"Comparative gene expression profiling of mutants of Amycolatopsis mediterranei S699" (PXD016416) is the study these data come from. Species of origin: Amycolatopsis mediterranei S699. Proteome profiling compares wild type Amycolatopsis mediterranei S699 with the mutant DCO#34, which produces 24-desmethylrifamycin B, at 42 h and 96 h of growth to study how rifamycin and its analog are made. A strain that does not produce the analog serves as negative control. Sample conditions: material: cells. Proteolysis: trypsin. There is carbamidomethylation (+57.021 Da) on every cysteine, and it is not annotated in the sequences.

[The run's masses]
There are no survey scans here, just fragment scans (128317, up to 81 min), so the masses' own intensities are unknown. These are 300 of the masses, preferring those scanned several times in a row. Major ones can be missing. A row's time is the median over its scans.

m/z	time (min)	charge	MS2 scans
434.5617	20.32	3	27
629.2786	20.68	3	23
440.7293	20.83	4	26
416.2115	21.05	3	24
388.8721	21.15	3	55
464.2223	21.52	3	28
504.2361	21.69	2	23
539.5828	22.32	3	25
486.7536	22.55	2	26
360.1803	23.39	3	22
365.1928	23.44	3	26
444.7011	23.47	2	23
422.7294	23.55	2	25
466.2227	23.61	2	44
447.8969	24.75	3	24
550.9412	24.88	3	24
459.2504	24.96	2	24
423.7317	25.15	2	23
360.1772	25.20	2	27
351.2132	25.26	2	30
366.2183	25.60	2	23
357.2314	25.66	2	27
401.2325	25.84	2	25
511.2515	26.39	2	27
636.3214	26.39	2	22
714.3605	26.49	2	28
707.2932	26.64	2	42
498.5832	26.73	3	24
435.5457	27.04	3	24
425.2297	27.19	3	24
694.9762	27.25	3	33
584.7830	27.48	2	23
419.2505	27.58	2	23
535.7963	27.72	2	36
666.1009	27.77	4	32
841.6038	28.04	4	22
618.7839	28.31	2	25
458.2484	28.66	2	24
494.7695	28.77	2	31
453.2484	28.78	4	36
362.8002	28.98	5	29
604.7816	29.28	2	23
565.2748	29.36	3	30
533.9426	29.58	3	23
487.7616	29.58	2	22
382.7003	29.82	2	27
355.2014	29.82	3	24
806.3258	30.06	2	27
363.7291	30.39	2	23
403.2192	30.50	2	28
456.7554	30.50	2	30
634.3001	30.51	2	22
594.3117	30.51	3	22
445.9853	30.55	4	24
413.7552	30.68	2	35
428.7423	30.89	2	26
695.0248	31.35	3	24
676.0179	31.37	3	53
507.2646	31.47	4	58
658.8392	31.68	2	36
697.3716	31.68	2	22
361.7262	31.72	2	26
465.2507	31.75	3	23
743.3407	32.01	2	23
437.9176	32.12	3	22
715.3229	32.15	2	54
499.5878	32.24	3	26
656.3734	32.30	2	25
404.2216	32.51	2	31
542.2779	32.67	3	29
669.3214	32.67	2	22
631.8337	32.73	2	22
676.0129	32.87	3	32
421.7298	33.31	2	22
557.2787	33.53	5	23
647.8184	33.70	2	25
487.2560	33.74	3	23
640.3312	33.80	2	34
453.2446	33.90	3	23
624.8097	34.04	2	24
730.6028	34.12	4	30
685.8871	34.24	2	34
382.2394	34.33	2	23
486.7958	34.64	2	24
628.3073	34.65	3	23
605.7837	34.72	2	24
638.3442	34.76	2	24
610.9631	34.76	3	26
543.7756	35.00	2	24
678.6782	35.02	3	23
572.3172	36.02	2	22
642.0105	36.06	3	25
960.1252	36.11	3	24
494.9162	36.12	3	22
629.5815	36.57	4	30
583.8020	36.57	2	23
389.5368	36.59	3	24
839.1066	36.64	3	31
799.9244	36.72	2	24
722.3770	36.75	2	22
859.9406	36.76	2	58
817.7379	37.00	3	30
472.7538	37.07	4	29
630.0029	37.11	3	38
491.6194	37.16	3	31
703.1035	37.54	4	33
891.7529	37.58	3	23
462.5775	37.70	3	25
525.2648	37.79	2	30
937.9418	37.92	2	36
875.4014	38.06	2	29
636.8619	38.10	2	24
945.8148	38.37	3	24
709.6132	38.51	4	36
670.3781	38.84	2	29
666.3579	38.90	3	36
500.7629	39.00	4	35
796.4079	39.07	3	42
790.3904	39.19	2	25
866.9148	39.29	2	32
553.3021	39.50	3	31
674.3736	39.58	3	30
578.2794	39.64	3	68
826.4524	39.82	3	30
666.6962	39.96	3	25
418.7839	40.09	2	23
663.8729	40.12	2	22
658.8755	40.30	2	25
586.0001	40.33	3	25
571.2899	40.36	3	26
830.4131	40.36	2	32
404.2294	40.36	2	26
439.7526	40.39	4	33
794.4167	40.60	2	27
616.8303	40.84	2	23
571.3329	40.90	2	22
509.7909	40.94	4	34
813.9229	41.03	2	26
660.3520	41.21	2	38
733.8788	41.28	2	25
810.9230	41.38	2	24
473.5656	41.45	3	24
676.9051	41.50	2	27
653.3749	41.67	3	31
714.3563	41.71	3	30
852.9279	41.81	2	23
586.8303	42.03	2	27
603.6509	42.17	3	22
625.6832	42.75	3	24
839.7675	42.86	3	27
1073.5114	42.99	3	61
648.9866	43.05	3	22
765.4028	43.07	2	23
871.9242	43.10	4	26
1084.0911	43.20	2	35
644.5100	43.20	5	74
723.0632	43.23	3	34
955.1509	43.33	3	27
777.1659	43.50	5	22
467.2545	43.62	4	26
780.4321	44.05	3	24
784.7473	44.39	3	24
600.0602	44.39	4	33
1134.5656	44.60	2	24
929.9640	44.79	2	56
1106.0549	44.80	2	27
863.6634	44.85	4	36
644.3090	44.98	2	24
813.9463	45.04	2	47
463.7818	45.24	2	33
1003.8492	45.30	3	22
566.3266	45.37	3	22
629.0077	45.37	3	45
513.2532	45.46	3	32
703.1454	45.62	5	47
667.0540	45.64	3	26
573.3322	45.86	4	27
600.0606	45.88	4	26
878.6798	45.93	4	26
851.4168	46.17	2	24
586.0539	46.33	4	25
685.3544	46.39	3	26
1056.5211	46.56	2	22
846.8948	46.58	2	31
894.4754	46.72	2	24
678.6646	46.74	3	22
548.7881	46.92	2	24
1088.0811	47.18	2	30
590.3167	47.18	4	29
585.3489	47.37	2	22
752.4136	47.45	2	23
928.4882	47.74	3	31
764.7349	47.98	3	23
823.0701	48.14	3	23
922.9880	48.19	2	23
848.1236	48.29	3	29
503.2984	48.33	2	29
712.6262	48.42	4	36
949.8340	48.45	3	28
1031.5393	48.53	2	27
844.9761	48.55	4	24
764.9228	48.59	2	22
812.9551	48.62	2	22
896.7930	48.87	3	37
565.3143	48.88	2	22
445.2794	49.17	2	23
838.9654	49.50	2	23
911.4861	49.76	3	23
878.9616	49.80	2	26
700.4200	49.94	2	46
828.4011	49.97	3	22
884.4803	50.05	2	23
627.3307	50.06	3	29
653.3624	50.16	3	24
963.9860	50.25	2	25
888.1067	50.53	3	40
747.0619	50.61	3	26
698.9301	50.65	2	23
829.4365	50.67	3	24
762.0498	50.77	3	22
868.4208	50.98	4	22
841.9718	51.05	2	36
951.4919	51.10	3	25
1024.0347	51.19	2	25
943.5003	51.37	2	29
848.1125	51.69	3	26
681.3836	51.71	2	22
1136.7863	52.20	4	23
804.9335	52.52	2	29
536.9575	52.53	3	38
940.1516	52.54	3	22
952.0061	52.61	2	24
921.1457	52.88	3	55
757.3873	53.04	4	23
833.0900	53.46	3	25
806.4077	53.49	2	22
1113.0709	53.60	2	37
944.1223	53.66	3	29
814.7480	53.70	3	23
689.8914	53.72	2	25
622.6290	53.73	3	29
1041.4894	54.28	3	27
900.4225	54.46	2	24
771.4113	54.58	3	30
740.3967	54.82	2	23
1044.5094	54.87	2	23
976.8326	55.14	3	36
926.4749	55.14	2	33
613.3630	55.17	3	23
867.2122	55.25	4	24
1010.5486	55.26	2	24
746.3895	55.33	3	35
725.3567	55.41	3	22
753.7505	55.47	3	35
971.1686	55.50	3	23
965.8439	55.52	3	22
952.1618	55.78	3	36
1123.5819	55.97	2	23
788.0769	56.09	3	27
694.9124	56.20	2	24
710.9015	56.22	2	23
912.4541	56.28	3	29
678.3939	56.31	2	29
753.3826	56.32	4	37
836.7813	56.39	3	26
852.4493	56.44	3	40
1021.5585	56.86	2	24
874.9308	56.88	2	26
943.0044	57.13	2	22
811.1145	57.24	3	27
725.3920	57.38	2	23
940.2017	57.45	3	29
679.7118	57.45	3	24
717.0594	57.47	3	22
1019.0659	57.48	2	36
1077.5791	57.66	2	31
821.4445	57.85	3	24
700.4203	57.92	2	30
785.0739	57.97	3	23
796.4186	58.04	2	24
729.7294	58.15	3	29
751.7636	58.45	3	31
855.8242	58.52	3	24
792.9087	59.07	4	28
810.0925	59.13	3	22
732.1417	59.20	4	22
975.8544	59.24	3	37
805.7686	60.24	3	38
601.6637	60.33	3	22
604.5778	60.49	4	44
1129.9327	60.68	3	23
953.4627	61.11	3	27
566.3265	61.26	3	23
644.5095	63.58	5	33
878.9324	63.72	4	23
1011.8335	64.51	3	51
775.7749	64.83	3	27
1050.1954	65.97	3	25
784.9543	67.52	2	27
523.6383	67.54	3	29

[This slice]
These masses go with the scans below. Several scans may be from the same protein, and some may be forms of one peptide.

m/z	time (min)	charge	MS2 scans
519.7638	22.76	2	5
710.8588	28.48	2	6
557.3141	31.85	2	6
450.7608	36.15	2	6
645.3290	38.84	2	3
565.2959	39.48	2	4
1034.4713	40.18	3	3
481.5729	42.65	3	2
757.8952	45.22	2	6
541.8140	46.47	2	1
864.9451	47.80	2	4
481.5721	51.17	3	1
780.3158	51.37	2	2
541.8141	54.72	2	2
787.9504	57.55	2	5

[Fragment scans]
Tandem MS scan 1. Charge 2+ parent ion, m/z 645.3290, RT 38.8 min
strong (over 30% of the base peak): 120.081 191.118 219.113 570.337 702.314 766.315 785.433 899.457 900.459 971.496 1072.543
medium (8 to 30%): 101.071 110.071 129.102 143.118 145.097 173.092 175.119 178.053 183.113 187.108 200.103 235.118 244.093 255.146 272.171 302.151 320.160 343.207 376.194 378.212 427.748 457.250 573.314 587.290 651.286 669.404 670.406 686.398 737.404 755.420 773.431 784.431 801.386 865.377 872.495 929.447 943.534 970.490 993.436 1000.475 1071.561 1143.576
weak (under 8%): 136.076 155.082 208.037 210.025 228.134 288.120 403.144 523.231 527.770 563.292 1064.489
Explained peaks:
mz,ion
175.119,y1 +R
272.171,y2 +P
343.207,y3 +A
457.250,y4 +N
570.337,y5 +L
669.404,y6 +V
784.431,y7 +D
899.457,y8 +D
970.490,y9 +A
219.113,b2 +FA
320.160,b3 +T
255.146,y2-NH3
302.151,b3-H2O
702.314,b7-H2O
1000.475,b10-H2O
191.118,a2
145.097,internal-AT-CO
155.082,internal-AT-H2O
173.092,internal-AT
228.134,internal-LN
288.120,internal-TAD
403.144,internal-TADD
120.081,F immonium
Call: FATADDVLNAPR
ID confidence: 0.99

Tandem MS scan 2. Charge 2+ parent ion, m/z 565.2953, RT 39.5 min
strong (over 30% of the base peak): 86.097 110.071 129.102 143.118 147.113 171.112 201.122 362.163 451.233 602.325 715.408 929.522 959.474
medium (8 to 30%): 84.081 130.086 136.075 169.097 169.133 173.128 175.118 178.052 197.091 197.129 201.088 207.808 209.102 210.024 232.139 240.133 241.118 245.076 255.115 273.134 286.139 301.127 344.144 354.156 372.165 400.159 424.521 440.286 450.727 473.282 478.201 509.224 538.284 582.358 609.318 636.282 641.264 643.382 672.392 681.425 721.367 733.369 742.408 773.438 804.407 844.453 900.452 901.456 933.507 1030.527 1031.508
Explained peaks:
mz,ion
175.118,y1 +R
232.139,y2 +G
473.282,y4 +LQ
602.325,y5 +E
715.408,y6 +L
844.453,y7 +E
959.474,y8 +D
171.112,b2 +VA
286.139,b3 +D
143.118,a2
86.097,L/I immonium
Call: VADELELQGR
ID confidence: 0.99
Probably mixed in: HYAHVDAPGHADYIK [z=3] - y1 147.113, b2 301.127, b3 372.165, b4 509.224, y4 538.284, y5 609.318, y8 900.452

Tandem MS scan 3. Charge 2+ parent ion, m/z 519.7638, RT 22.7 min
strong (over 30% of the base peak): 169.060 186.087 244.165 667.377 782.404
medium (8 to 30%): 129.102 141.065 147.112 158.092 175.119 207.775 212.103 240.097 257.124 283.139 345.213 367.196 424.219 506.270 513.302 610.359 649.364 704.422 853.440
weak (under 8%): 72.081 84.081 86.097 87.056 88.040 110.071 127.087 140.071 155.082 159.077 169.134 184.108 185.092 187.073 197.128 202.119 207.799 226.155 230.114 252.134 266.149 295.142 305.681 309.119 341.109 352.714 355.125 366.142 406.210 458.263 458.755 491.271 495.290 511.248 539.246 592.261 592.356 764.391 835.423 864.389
Explained peaks:
mz,ion
147.112,y1 +K
244.165,y2 +P
345.213,y3 +T
513.302,y5 +PA
610.359,y6 +P
305.681,y6^2
667.377,y7 +G
782.404,y8 +D
853.440,y9 +A
186.087,b2 +AN
257.124,b3 +A
129.102,y1-H2O
226.155,y2-H2O
495.290,y5-H2O
649.364,y7-H2O
764.391,y8-H2O
835.423,y9-H2O
169.060,b2-NH3
240.097,b3-NH3
355.125,b4-NH3
158.092,a2
511.248,prec-NH3^2
127.087,internal-GP-CO
155.082,internal-GP
252.134,internal-GPP
266.149,internal-PPA
367.196,internal-PPAT
84.081,K-NH3 immonium
87.056,N immonium
88.040,D immonium
Call: ANADGPPATPK
ID confidence: 0.99

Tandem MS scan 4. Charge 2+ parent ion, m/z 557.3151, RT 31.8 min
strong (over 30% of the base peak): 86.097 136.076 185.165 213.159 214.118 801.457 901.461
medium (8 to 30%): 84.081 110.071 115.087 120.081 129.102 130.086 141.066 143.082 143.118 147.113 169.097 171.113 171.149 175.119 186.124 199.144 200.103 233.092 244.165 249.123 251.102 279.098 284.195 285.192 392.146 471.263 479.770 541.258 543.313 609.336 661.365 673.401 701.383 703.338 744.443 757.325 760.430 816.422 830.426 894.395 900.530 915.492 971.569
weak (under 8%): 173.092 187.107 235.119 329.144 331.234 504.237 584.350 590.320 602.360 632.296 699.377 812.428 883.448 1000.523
Explained peaks:
mz,ion
147.113,y1 +K
331.234,y3 +AL
543.313,y5 +PD
701.383,y7 +GT
830.426,y8 +E
901.461,y9 +A
1000.523,y10 +V
213.159,b2 +IV
284.195,b3 +A
129.102,y1-H2O
130.086,y1-NH3
883.448,y9-H2O
185.165,a2
84.081,K-NH3 immonium
86.097,L/I immonium
Call: IVAEGTPDALK
ID confidence: 0.90

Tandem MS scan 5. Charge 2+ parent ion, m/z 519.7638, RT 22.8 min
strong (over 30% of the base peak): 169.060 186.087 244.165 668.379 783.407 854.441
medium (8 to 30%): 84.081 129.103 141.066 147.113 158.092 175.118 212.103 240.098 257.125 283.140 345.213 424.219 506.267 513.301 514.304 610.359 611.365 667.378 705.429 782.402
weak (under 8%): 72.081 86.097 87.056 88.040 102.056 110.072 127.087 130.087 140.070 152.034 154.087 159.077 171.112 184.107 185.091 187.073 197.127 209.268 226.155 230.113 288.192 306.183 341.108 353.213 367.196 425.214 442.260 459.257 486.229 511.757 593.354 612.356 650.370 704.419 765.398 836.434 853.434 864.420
Same precursor as scan 3 and at about the same time. Shared peaks include that scan's y1, y2, y3, y5, y6, y7, y8 and y9.
Explained peaks:
mz,ion
147.113,y1 +K
244.165,y2 +P
345.213,y3 +T
513.301,y5 +PA
610.359,y6 +P
667.378,y7 +G
782.402,y8 +D
853.434,y9 +A
186.087,b2 +AN
257.125,b3 +A
129.103,y1-H2O
130.087,y1-NH3
226.155,y2-H2O
169.060,b2-NH3
240.098,b3-NH3
158.092,a2
159.077,internal-AD-CO
187.073,internal-AD
367.196,internal-PPAT
84.081,K-NH3 immonium
87.056,N immonium
88.040,D immonium
Call: ANADGPPATPK
ID confidence: 0.99

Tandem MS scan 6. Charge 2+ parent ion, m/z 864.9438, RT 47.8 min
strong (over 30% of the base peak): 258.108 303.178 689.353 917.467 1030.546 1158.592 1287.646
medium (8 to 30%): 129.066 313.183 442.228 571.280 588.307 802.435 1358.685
Explained peaks:
mz,ion
303.178,y2 +QR
588.307,y5 +GLD
689.353,y6 +T
802.435,y7 +L
917.467,y8 +D
1030.546,y9 +L
1158.592,y10 +Q
1287.646,y11 +E
1358.685,y12 +A
129.066,b2 +GA
258.108,b3 +E
442.228,b5 +LA
Call: GAELAEQLDLTGLDQR
ID confidence: 0.99

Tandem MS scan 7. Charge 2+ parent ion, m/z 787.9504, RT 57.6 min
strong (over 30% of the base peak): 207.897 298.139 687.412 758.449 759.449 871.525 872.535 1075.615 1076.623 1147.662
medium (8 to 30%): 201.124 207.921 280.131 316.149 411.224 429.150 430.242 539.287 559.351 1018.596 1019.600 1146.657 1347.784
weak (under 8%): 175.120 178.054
Explained peaks:
mz,ion
175.120,y1 +R
559.351,y5
687.412,y7 +GA
758.449,y8 +A
871.525,y9 +L
1018.596,y10 +F
1075.615,y11 +G
1146.657,y12 +A
316.149,b3 +EVS
298.139,b3-H2O
411.224,b4-H2O
539.287,b6-H2O
201.124,a2
872.535,y9 13C
1019.600,y10 13C
Call: EVSLAGFLAGAGLTLR
ID confidence: 0.99

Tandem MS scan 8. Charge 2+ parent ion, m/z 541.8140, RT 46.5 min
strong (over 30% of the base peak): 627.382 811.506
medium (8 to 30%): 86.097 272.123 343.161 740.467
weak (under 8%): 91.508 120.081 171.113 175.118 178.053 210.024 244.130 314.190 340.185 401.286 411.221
Explained peaks:
mz,ion
175.118,y1 +R
401.286,y3 +LL
627.382,y5 +PE
314.190,y5^2
740.467,y6 +L
811.506,y7 +A
272.123,b3 +GDV
343.161,b4 +A
244.130,a3
171.113,internal-VA
340.185,internal-LPE
411.221,internal-ALPE
86.097,L/I immonium
Call: GDVALPELLR
ID confidence: 0.99

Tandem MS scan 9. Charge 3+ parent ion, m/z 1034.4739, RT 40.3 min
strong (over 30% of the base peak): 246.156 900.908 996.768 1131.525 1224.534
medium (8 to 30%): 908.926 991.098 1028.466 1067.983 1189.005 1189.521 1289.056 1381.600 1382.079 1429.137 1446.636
Explained peaks:
mz,ion
246.156,y2 +AR
908.926,y17^2
1131.525,y22^2
1189.005,y23^2 +D
1224.534,y24^2 +A
1289.056,y25^2 +E
1381.600,y27^2 +GQ
996.768,y29^3 +PE
1028.466,prec-H2O^3
Call: LPEGQEADGATSEASSSGWQRPEDAIADAR
ID confidence: 0.60

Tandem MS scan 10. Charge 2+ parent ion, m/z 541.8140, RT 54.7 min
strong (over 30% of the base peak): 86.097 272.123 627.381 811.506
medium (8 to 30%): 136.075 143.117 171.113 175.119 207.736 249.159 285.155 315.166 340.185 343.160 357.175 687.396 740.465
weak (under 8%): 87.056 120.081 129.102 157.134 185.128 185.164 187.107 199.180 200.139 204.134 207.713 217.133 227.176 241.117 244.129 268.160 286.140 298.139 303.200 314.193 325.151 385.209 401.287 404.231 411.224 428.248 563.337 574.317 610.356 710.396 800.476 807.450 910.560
Same precursor as scan 8, but 8 min later. Recurring here: scan 8's b3, b4, y1, y3, y5, y5^2, y6 and y7.
Explained peaks:
mz,ion
175.119,y1 +R
401.287,y3 +LL
627.381,y5 +PE
314.193,y5^2
740.465,y6 +L
811.506,y7 +A
272.123,b3 +GDV
343.160,b4 +A
610.356,y5-NH3
325.151,b4-H2O
244.129,a3
315.166,a4
143.117,internal-VA-CO
157.134,internal-AL-CO
171.113,internal-VA
185.128,internal-AL
199.180,internal-LL-CO
227.176,internal-LL
286.140,internal-DVA
340.185,internal-LPE
411.224,internal-ALPE
86.097,L/I immonium
Call: GDVALPELLR
ID confidence: 0.99

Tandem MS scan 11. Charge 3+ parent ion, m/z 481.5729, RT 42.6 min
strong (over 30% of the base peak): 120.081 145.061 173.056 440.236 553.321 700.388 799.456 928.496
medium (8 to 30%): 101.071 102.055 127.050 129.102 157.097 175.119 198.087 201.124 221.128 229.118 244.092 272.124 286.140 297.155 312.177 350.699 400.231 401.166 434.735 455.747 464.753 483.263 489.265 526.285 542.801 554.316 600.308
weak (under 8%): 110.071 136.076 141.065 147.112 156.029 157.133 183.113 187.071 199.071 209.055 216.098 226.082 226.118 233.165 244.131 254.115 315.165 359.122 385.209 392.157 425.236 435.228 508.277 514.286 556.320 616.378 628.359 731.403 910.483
Explained peaks:
mz,ion
175.119,y1 +R
312.177,y2 +H
440.236,y3 +Q
553.321,y4 +L
700.388,y5 +F
350.699,y5^2
799.456,y6 +V
400.231,y6^2
928.496,y7 +E
464.753,y7^2
514.286,y8^2 +V
542.801,y9^2 +G
600.308,y10^2 +D
173.056,b2 +DG
244.092,b3 +A
359.122,b4 +D
910.483,y7-H2O
455.747,y7-H2O^2
226.082,b3-H2O
145.061,a2
216.098,a3
129.102,internal-GV-CO
157.097,internal-GV
187.071,internal-AD
201.124,internal-VE-CO
229.118,internal-VE
272.124,internal-DGV
286.140,internal-GVE
385.209,internal-GVEV
401.166,internal-DGVE
101.071,Q immonium
102.055,E immonium
110.071,H immonium
120.081,F immonium
Call: DGADGVEVFLQHR
ID confidence: 0.99

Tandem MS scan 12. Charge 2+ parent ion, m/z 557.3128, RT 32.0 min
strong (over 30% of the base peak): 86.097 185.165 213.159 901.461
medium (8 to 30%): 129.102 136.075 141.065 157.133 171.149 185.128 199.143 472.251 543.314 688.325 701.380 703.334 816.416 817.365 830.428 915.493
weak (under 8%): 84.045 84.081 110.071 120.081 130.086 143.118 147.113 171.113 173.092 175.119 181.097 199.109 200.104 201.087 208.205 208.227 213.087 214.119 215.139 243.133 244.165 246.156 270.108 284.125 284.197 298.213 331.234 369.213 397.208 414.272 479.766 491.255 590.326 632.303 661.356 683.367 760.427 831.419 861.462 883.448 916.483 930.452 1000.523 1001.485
The same precursor as scan 4 and at about the same time. Shared peaks include that scan's b3, y1, y3, y5, y7, y8, y9 and y10.
Explained peaks:
mz,ion
147.113,y1 +K
331.234,y3 +AL
543.314,y5 +PD
701.380,y7 +GT
830.428,y8 +E
901.461,y9 +A
1000.523,y10 +V
213.159,b2 +IV
284.197,b3 +A
129.102,y1-H2O
130.086,y1-NH3
683.367,y7-H2O
883.448,y9-H2O
185.165,a2
143.118,internal-VA-CO
157.133,internal-AL-CO
171.113,internal-VA
173.092,internal-AE-CO
181.097,internal-TP-H2O
185.128,internal-AL
199.109,internal-TP
201.087,internal-AE
213.087,internal-PD
284.125,internal-PDA
397.208,internal-PDAL
84.045,E-H2O immonium
84.081,K-NH3 immonium
86.097,L/I immonium
Call: IVAEGTPDALK
ID confidence: 0.99

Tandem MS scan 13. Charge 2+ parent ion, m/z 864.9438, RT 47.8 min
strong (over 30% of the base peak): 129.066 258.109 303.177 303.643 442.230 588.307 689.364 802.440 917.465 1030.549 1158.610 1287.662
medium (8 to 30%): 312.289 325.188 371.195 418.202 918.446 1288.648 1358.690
Same precursor as scan 6 and at about the same time. The peaks in common include that scan's y5, y6, y7, y8, y9, y10, y11 and y12.
Explained peaks:
mz,ion
303.177,y2 +QR
418.202,y3 +D
588.307,y5 +GL
689.364,y6 +T
802.440,y7 +L
917.465,y8 +D
1030.549,y9 +L
1158.610,y10 +Q
1287.662,y11 +E
1358.690,y12 +A
129.066,b2 +GA
258.109,b3 +E
371.195,b4 +L
442.230,b5 +A
Call: GAELAEQLDLTGLDQR
ID confidence: 0.99

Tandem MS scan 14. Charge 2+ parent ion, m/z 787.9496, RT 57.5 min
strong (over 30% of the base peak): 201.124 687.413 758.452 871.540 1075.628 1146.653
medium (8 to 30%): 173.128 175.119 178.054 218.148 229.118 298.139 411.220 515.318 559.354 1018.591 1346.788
Same precursor as scan 7 and at about the same time. The peaks in common include scan 7's y1, y5, y7, y8, y9, y10, y11 and y12.
Explained peaks:
mz,ion
175.119,y1 +R
559.354,y5
687.413,y7 +GA
758.452,y8 +A
871.540,y9 +L
1018.591,y10 +F
1075.628,y11 +G
1146.653,y12 +A
1346.788,y14 +SL
229.118,b2 +EV
298.139,b3-H2O
411.220,b4-H2O
201.124,a2
Call: EVSLAGFLAGAGLTLR
ID confidence: 0.99

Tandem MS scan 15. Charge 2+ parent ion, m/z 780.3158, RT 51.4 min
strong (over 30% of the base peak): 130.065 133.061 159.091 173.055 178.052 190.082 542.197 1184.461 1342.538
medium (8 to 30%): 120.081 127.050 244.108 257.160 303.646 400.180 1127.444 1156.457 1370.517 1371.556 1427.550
Explained peaks: nothing assigned
Call: none found

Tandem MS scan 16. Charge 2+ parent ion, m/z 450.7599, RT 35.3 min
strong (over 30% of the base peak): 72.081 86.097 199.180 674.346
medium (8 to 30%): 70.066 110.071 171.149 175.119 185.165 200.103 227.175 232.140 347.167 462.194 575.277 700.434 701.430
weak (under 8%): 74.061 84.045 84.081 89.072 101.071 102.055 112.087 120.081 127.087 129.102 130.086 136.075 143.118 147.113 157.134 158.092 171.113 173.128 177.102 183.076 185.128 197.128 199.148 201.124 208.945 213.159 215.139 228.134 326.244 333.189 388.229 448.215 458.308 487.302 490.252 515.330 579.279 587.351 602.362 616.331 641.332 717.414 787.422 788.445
Explained peaks:
mz,ion
175.119,y1 +R
232.140,y2 +G
347.167,y3 +D
462.194,y4 +D
575.277,y5 +I
674.346,y6 +V
227.175,b2 +LI
326.244,b3 +V
158.092,y1-NH3
199.180,a2
185.165,internal-IV-CO
213.159,internal-IV
72.081,V immonium
86.097,L/I immonium
112.087,R-NH3 immonium
Call: LIVIDDGR
ID confidence: 0.99

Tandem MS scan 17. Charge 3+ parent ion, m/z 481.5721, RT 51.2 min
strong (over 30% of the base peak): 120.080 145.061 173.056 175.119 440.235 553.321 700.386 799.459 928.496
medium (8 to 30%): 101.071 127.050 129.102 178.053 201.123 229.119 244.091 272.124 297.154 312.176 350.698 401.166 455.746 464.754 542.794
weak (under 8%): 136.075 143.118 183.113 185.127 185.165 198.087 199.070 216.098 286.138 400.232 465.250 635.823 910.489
The same precursor as scan 11, but 9 min later. The peaks in common include scan 11's y4, y5, y5^2, y6, y6^2, y7, y7^2 and y9^2.
Explained peaks:
mz,ion
175.119,y1 +R
312.176,y2 +H
440.235,y3 +Q
553.321,y4 +L
700.386,y5 +F
350.698,y5^2
799.459,y6 +V
400.232,y6^2
928.496,y7 +E
464.754,y7^2
542.794,y9^2 +GV
635.823,y11^2 +AD
173.056,b2 +DG
244.091,b3 +A
910.489,y7-H2O
455.746,y7-H2O^2
145.061,a2
216.098,a3
201.123,internal-VE-CO
229.119,internal-VE
272.124,internal-DGV
286.138,internal-GVE
401.166,internal-DGVE
101.071,Q immonium
120.080,F immonium
Call: DGADGVEVFLQHR
ID confidence: 0.99

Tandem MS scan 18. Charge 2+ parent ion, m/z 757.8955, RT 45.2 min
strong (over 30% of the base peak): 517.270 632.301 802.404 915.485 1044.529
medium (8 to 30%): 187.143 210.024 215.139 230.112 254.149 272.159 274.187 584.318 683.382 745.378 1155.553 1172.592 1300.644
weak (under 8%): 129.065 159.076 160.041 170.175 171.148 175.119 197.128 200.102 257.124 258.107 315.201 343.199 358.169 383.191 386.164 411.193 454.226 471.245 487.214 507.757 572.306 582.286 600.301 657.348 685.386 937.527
Explained peaks:
mz,ion
175.119,y1 +R
274.187,y2 +V
517.270,y5 +GGE
632.301,y6 +D
745.378,y7 +I
802.404,y8 +G
915.485,y9 +L
1044.529,y10 +E
1172.592,y11 +Q
1300.644,y13 +GA
215.139,b2 +LT
272.159,b3 +G
343.199,b4 +A
600.301,b6 +QE
1155.553,y11-NH3
197.128,b2-H2O
254.149,b3-H2O
454.226,b5-NH3
582.286,b6-H2O
187.143,a2
315.201,a4
572.306,a6
129.065,internal-GA
159.076,internal-TG
200.102,internal-AQ
230.112,internal-TGA
257.124,internal-GAQ
258.107,internal-QE
358.169,internal-TGAQ
386.164,internal-GAQE
Call: LTGAQELGIDGGEVR
ID confidence: 0.99

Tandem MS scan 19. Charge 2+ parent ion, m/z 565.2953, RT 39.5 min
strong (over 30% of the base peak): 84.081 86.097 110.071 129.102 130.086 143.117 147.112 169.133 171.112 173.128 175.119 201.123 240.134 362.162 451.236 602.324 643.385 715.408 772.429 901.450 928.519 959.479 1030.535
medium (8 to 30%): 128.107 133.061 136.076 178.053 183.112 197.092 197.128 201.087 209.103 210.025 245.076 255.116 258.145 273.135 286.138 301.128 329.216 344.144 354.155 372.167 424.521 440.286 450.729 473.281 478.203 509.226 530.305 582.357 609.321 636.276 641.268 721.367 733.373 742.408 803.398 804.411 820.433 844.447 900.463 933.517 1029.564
The same precursor as scan 2 and at about the same time. Shared peaks include scan 2's b2, b3, y1, y4, y5, y6, y7 and y8.
Explained peaks:
mz,ion
175.119,y1 +R
473.281,y4 +LQG
602.324,y5 +E
715.408,y6 +L
844.447,y7 +E
959.479,y8 +D
171.112,b2 +VA
286.138,b3 +D
143.117,a2
258.145,a3
86.097,L/I immonium
Call: VADELELQGR
ID confidence: 0.99
Probably mixed in: VTGVELQQVR [z=2] - b2 201.123, y4 530.305, y5 643.385, y6 772.429, y8 928.519, y9 1029.564

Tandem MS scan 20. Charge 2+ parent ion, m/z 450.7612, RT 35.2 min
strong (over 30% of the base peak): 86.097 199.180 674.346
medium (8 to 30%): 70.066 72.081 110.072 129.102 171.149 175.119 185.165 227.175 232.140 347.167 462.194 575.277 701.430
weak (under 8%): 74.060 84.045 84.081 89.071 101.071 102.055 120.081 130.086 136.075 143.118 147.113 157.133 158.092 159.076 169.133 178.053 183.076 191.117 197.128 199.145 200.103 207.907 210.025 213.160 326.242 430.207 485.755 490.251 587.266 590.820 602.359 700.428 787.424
Same precursor as scan 16 and at about the same time. The peaks in common include that scan's b2, b3, y1, y2, y3, y4, y5 and y6.
Explained peaks:
mz,ion
175.119,y1 +R
232.140,y2 +G
347.167,y3 +D
462.194,y4 +D
575.277,y5 +I
674.346,y6 +V
787.424,y7 +I
227.175,b2 +LI
326.242,b3 +V
158.092,y1-NH3
199.180,a2
185.165,internal-IV-CO
213.160,internal-IV
72.081,V immonium
86.097,L/I immonium
Call: LIVIDDGR
ID confidence: 0.99

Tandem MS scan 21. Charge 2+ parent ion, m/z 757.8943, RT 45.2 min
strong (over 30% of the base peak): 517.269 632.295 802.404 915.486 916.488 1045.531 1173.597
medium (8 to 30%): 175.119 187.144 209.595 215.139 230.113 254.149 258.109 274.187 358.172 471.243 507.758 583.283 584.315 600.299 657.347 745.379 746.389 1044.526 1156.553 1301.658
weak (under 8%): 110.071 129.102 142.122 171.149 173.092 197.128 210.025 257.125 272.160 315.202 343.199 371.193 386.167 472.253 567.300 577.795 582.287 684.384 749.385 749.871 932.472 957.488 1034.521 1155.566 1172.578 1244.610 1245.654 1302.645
Same precursor as scan 18 and at about the same time. Recurring here: that scan's y2, y5, y6, y7, y8, y9, y10 and y11.
Explained peaks:
mz,ion
175.119,y1 +R
274.187,y2 +V
517.269,y5 +GGE
632.295,y6 +D
745.379,y7 +I
802.404,y8 +G
915.486,y9 +L
1044.526,y10 +E
1172.578,y11 +Q
215.139,b2 +LT
272.160,b3 +G
343.199,b4 +A
600.299,b6 +QE
1155.566,y11-NH3
577.795,y11-H2O^2
197.128,b2-H2O
254.149,b3-H2O
582.287,b6-H2O
187.144,a2
315.202,a4
749.385,prec-NH3^2
230.113,internal-TGA
257.125,internal-GAQ
258.109,internal-QE
358.172,internal-TGAQ
371.193,internal-QEL
386.167,internal-GAQE
Call: LTGAQELGIDGGEVR
ID confidence: 0.99

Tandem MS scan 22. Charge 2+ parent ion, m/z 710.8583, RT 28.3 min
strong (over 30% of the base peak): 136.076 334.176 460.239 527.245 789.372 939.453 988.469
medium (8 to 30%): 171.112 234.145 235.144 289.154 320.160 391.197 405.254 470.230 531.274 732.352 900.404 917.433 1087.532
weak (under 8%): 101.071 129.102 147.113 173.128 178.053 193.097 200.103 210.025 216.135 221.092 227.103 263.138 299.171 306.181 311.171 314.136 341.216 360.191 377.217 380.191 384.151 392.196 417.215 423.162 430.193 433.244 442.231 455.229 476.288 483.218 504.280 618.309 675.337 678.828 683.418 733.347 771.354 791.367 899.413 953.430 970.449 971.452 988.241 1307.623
Explained peaks:
mz,ion
147.113,y1 +K
234.145,y2 +S
460.239,y4 +PE
531.274,y5 +A
618.309,y6 +S
732.352,y8 +GG
789.372,y9 +G
917.433,y10 +Q
988.469,y11 +A
1087.532,y12 +V
1307.623,y14 +GY
171.112,b2 +IG
334.176,b3 +Y
433.244,b4 +V
504.280,b5 +A
129.102,y1-H2O
216.135,y2-H2O
442.231,y4-H2O
771.354,y9-H2O
899.413,y10-H2O
900.404,y10-NH3
970.449,y11-H2O
306.181,a3
476.288,a5
193.097,internal-GY-CO
200.103,internal-AQ
221.092,internal-GY
227.103,internal-PE
235.144,internal-YV-CO
263.138,internal-YV
299.171,internal-VAQ
314.136,internal-PES
320.160,internal-GYV
391.197,internal-GYVA
101.071,Q immonium
136.076,Y immonium
971.452,y11-H2O 13C
Call: IGYVAQGGGSAPESK
ID confidence: 0.99

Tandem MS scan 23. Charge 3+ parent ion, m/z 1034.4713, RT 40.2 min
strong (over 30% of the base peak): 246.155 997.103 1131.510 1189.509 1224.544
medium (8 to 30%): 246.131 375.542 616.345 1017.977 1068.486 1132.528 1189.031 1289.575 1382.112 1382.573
Explained peaks:
mz,ion
246.155,y2 +AR
616.345,y6
1131.510,y22^2
1189.031,y23^2 +D
1224.544,y24^2 +A
Call: LPEGQEADGATSEASSSGWQRPEDAIADAR
ID confidence: 0.60

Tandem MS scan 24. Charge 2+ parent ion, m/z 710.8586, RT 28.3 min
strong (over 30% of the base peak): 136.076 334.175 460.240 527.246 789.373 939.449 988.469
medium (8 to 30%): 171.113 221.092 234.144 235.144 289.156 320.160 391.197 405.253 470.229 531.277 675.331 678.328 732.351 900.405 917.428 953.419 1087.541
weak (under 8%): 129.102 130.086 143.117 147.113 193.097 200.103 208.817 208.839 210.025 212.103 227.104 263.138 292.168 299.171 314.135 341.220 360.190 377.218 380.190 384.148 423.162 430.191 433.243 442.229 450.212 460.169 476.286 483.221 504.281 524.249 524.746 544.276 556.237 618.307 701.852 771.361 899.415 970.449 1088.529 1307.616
Same precursor as scan 22 and at about the same time. The peaks in common include scan 22's y5, y6, y8, y9, y10, y11, y12 and y14.
Explained peaks:
mz,ion
147.113,y1 +K
234.144,y2 +S
460.240,y4 +PE
531.277,y5 +A
618.307,y6 +S
675.331,y7 +G
732.351,y8 +G
789.373,y9 +G
917.428,y10 +Q
988.469,y11 +A
1087.541,y12 +V
544.276,y12^2
1307.616,y14 +GY
171.113,b2 +IG
334.175,b3 +Y
433.243,b4 +V
504.281,b5 +A
129.102,y1-H2O
130.086,y1-NH3
442.229,y4-H2O
771.361,y9-H2O
899.415,y10-H2O
900.405,y10-NH3
450.212,y10-H2O^2
970.449,y11-H2O
143.117,a2
476.286,a5
701.852,prec-H2O^2
193.097,internal-GY-CO
200.103,internal-AQ
221.092,internal-GY
227.104,internal-PE
235.144,internal-YV-CO
263.138,internal-YV
299.171,internal-VAQ
314.135,internal-PES
320.160,internal-GYV
391.197,internal-GYVA
136.076,Y immonium
Call: IGYVAQGGGSAPESK
ID confidence: 0.99

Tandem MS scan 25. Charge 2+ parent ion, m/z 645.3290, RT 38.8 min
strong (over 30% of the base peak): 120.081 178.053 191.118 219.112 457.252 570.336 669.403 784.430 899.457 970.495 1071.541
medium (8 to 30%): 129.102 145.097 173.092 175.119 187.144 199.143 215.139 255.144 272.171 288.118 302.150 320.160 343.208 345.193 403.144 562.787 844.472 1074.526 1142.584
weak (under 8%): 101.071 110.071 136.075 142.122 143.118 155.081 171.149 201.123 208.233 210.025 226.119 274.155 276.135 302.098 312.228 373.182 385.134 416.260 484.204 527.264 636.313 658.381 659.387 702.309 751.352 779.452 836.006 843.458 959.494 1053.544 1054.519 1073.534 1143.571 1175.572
The same precursor as scan 1 and at about the same time. Shared peaks include that scan's y2, y3, y4, y5, y6, y7, y8 and y9.
Explained peaks:
mz,ion
175.119,y1 +R
272.171,y2 +P
343.208,y3 +A
457.252,y4 +N
570.336,y5 +L
669.403,y6 +V
784.430,y7 +D
899.457,y8 +D
970.495,y9 +A
1071.541,y10 +T
1142.584,y11 +A
219.112,b2 +FA
320.160,b3 +T
255.144,y2-NH3
1054.519,y10-NH3
527.264,y10-H2O^2
562.787,y11-H2O^2
302.150,b3-H2O
373.182,b4-H2O
702.309,b7-H2O
191.118,a2
145.097,internal-AT-CO
155.081,internal-AT-H2O
173.092,internal-AT
288.118,internal-TAD
302.098,internal-ADD
403.144,internal-TADD
120.081,F immonium
Call: FATADDVLNAPR
ID confidence: 0.99

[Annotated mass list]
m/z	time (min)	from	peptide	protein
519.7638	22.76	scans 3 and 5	ANADGPPATPK	Nudix hydrolase domain-containing protein (A0A9R0P7G5)
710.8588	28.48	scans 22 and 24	IGYVAQGGGSAPESK	Multidrug ABC transporter ATPase (A0A9R0UDC2)
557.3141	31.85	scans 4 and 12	IVAEGTPDALK	Multidrug ABC transporter ATPase (A0A9R0UDC2)
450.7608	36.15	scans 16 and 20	LIVIDDGR	Multidrug ABC transporter ATPase (A0A9R0UDC2)
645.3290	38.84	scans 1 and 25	FATADDVLNAPR	Nudix hydrolase domain-containing protein (A0A9R0P7G5)
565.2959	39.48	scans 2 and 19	VADELELQGR	Multidrug ABC transporter ATPase (A0A9R0UDC2)
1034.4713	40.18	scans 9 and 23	LPEGQEADGATSEASSSGWQRPEDAIADAR (uncertain)	Nudix hydrolase domain-containing protein (A0A9R0P7G5), if the peptide is right
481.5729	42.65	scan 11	DGADGVEVFLQHR	Nudix hydrolase domain-containing protein (A0A9R0P7G5)
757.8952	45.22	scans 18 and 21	LTGAQELGIDGGEVR	Multidrug ABC transporter ATPase (A0A9R0UDC2)
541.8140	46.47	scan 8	GDVALPELLR	Multidrug ABC transporter ATPase (A0A9R0UDC2)
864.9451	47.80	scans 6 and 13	GAELAEQLDLTGLDQR	Multidrug ABC transporter ATPase (A0A9R0UDC2)
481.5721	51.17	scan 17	DGADGVEVFLQHR	Nudix hydrolase domain-containing protein (A0A9R0P7G5)
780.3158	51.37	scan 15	no label	-
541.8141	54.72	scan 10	GDVALPELLR	Multidrug ABC transporter ATPase (A0A9R0UDC2)
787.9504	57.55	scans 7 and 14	EVSLAGFLAGAGLTLR	Nudix hydrolase domain-containing protein (A0A9R0P7G5)

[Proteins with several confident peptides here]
- Scans 1, 3, 5, 7, 11, 14, 17 and 25: 4 peptides of Nudix hydrolase domain-containing protein (RAM_45380, A0A9R0P7G5). These scans cover residues 21-31, 41-53, 145-160 and 238-249 of its 272 residues. Scans 9 and 23 may belong here too.
- Scans 2, 4, 6, 8, 10, 12, 13, 16, 18, 19, 20, 21, 22 and 24: 7 peptides of Multidrug ABC transporter ATPase (RAM_42385, A0A9R0UDC2). These scans cover residues 83-107, 120-135, 210-228, 255-269 and 275-284 of its 325 residues.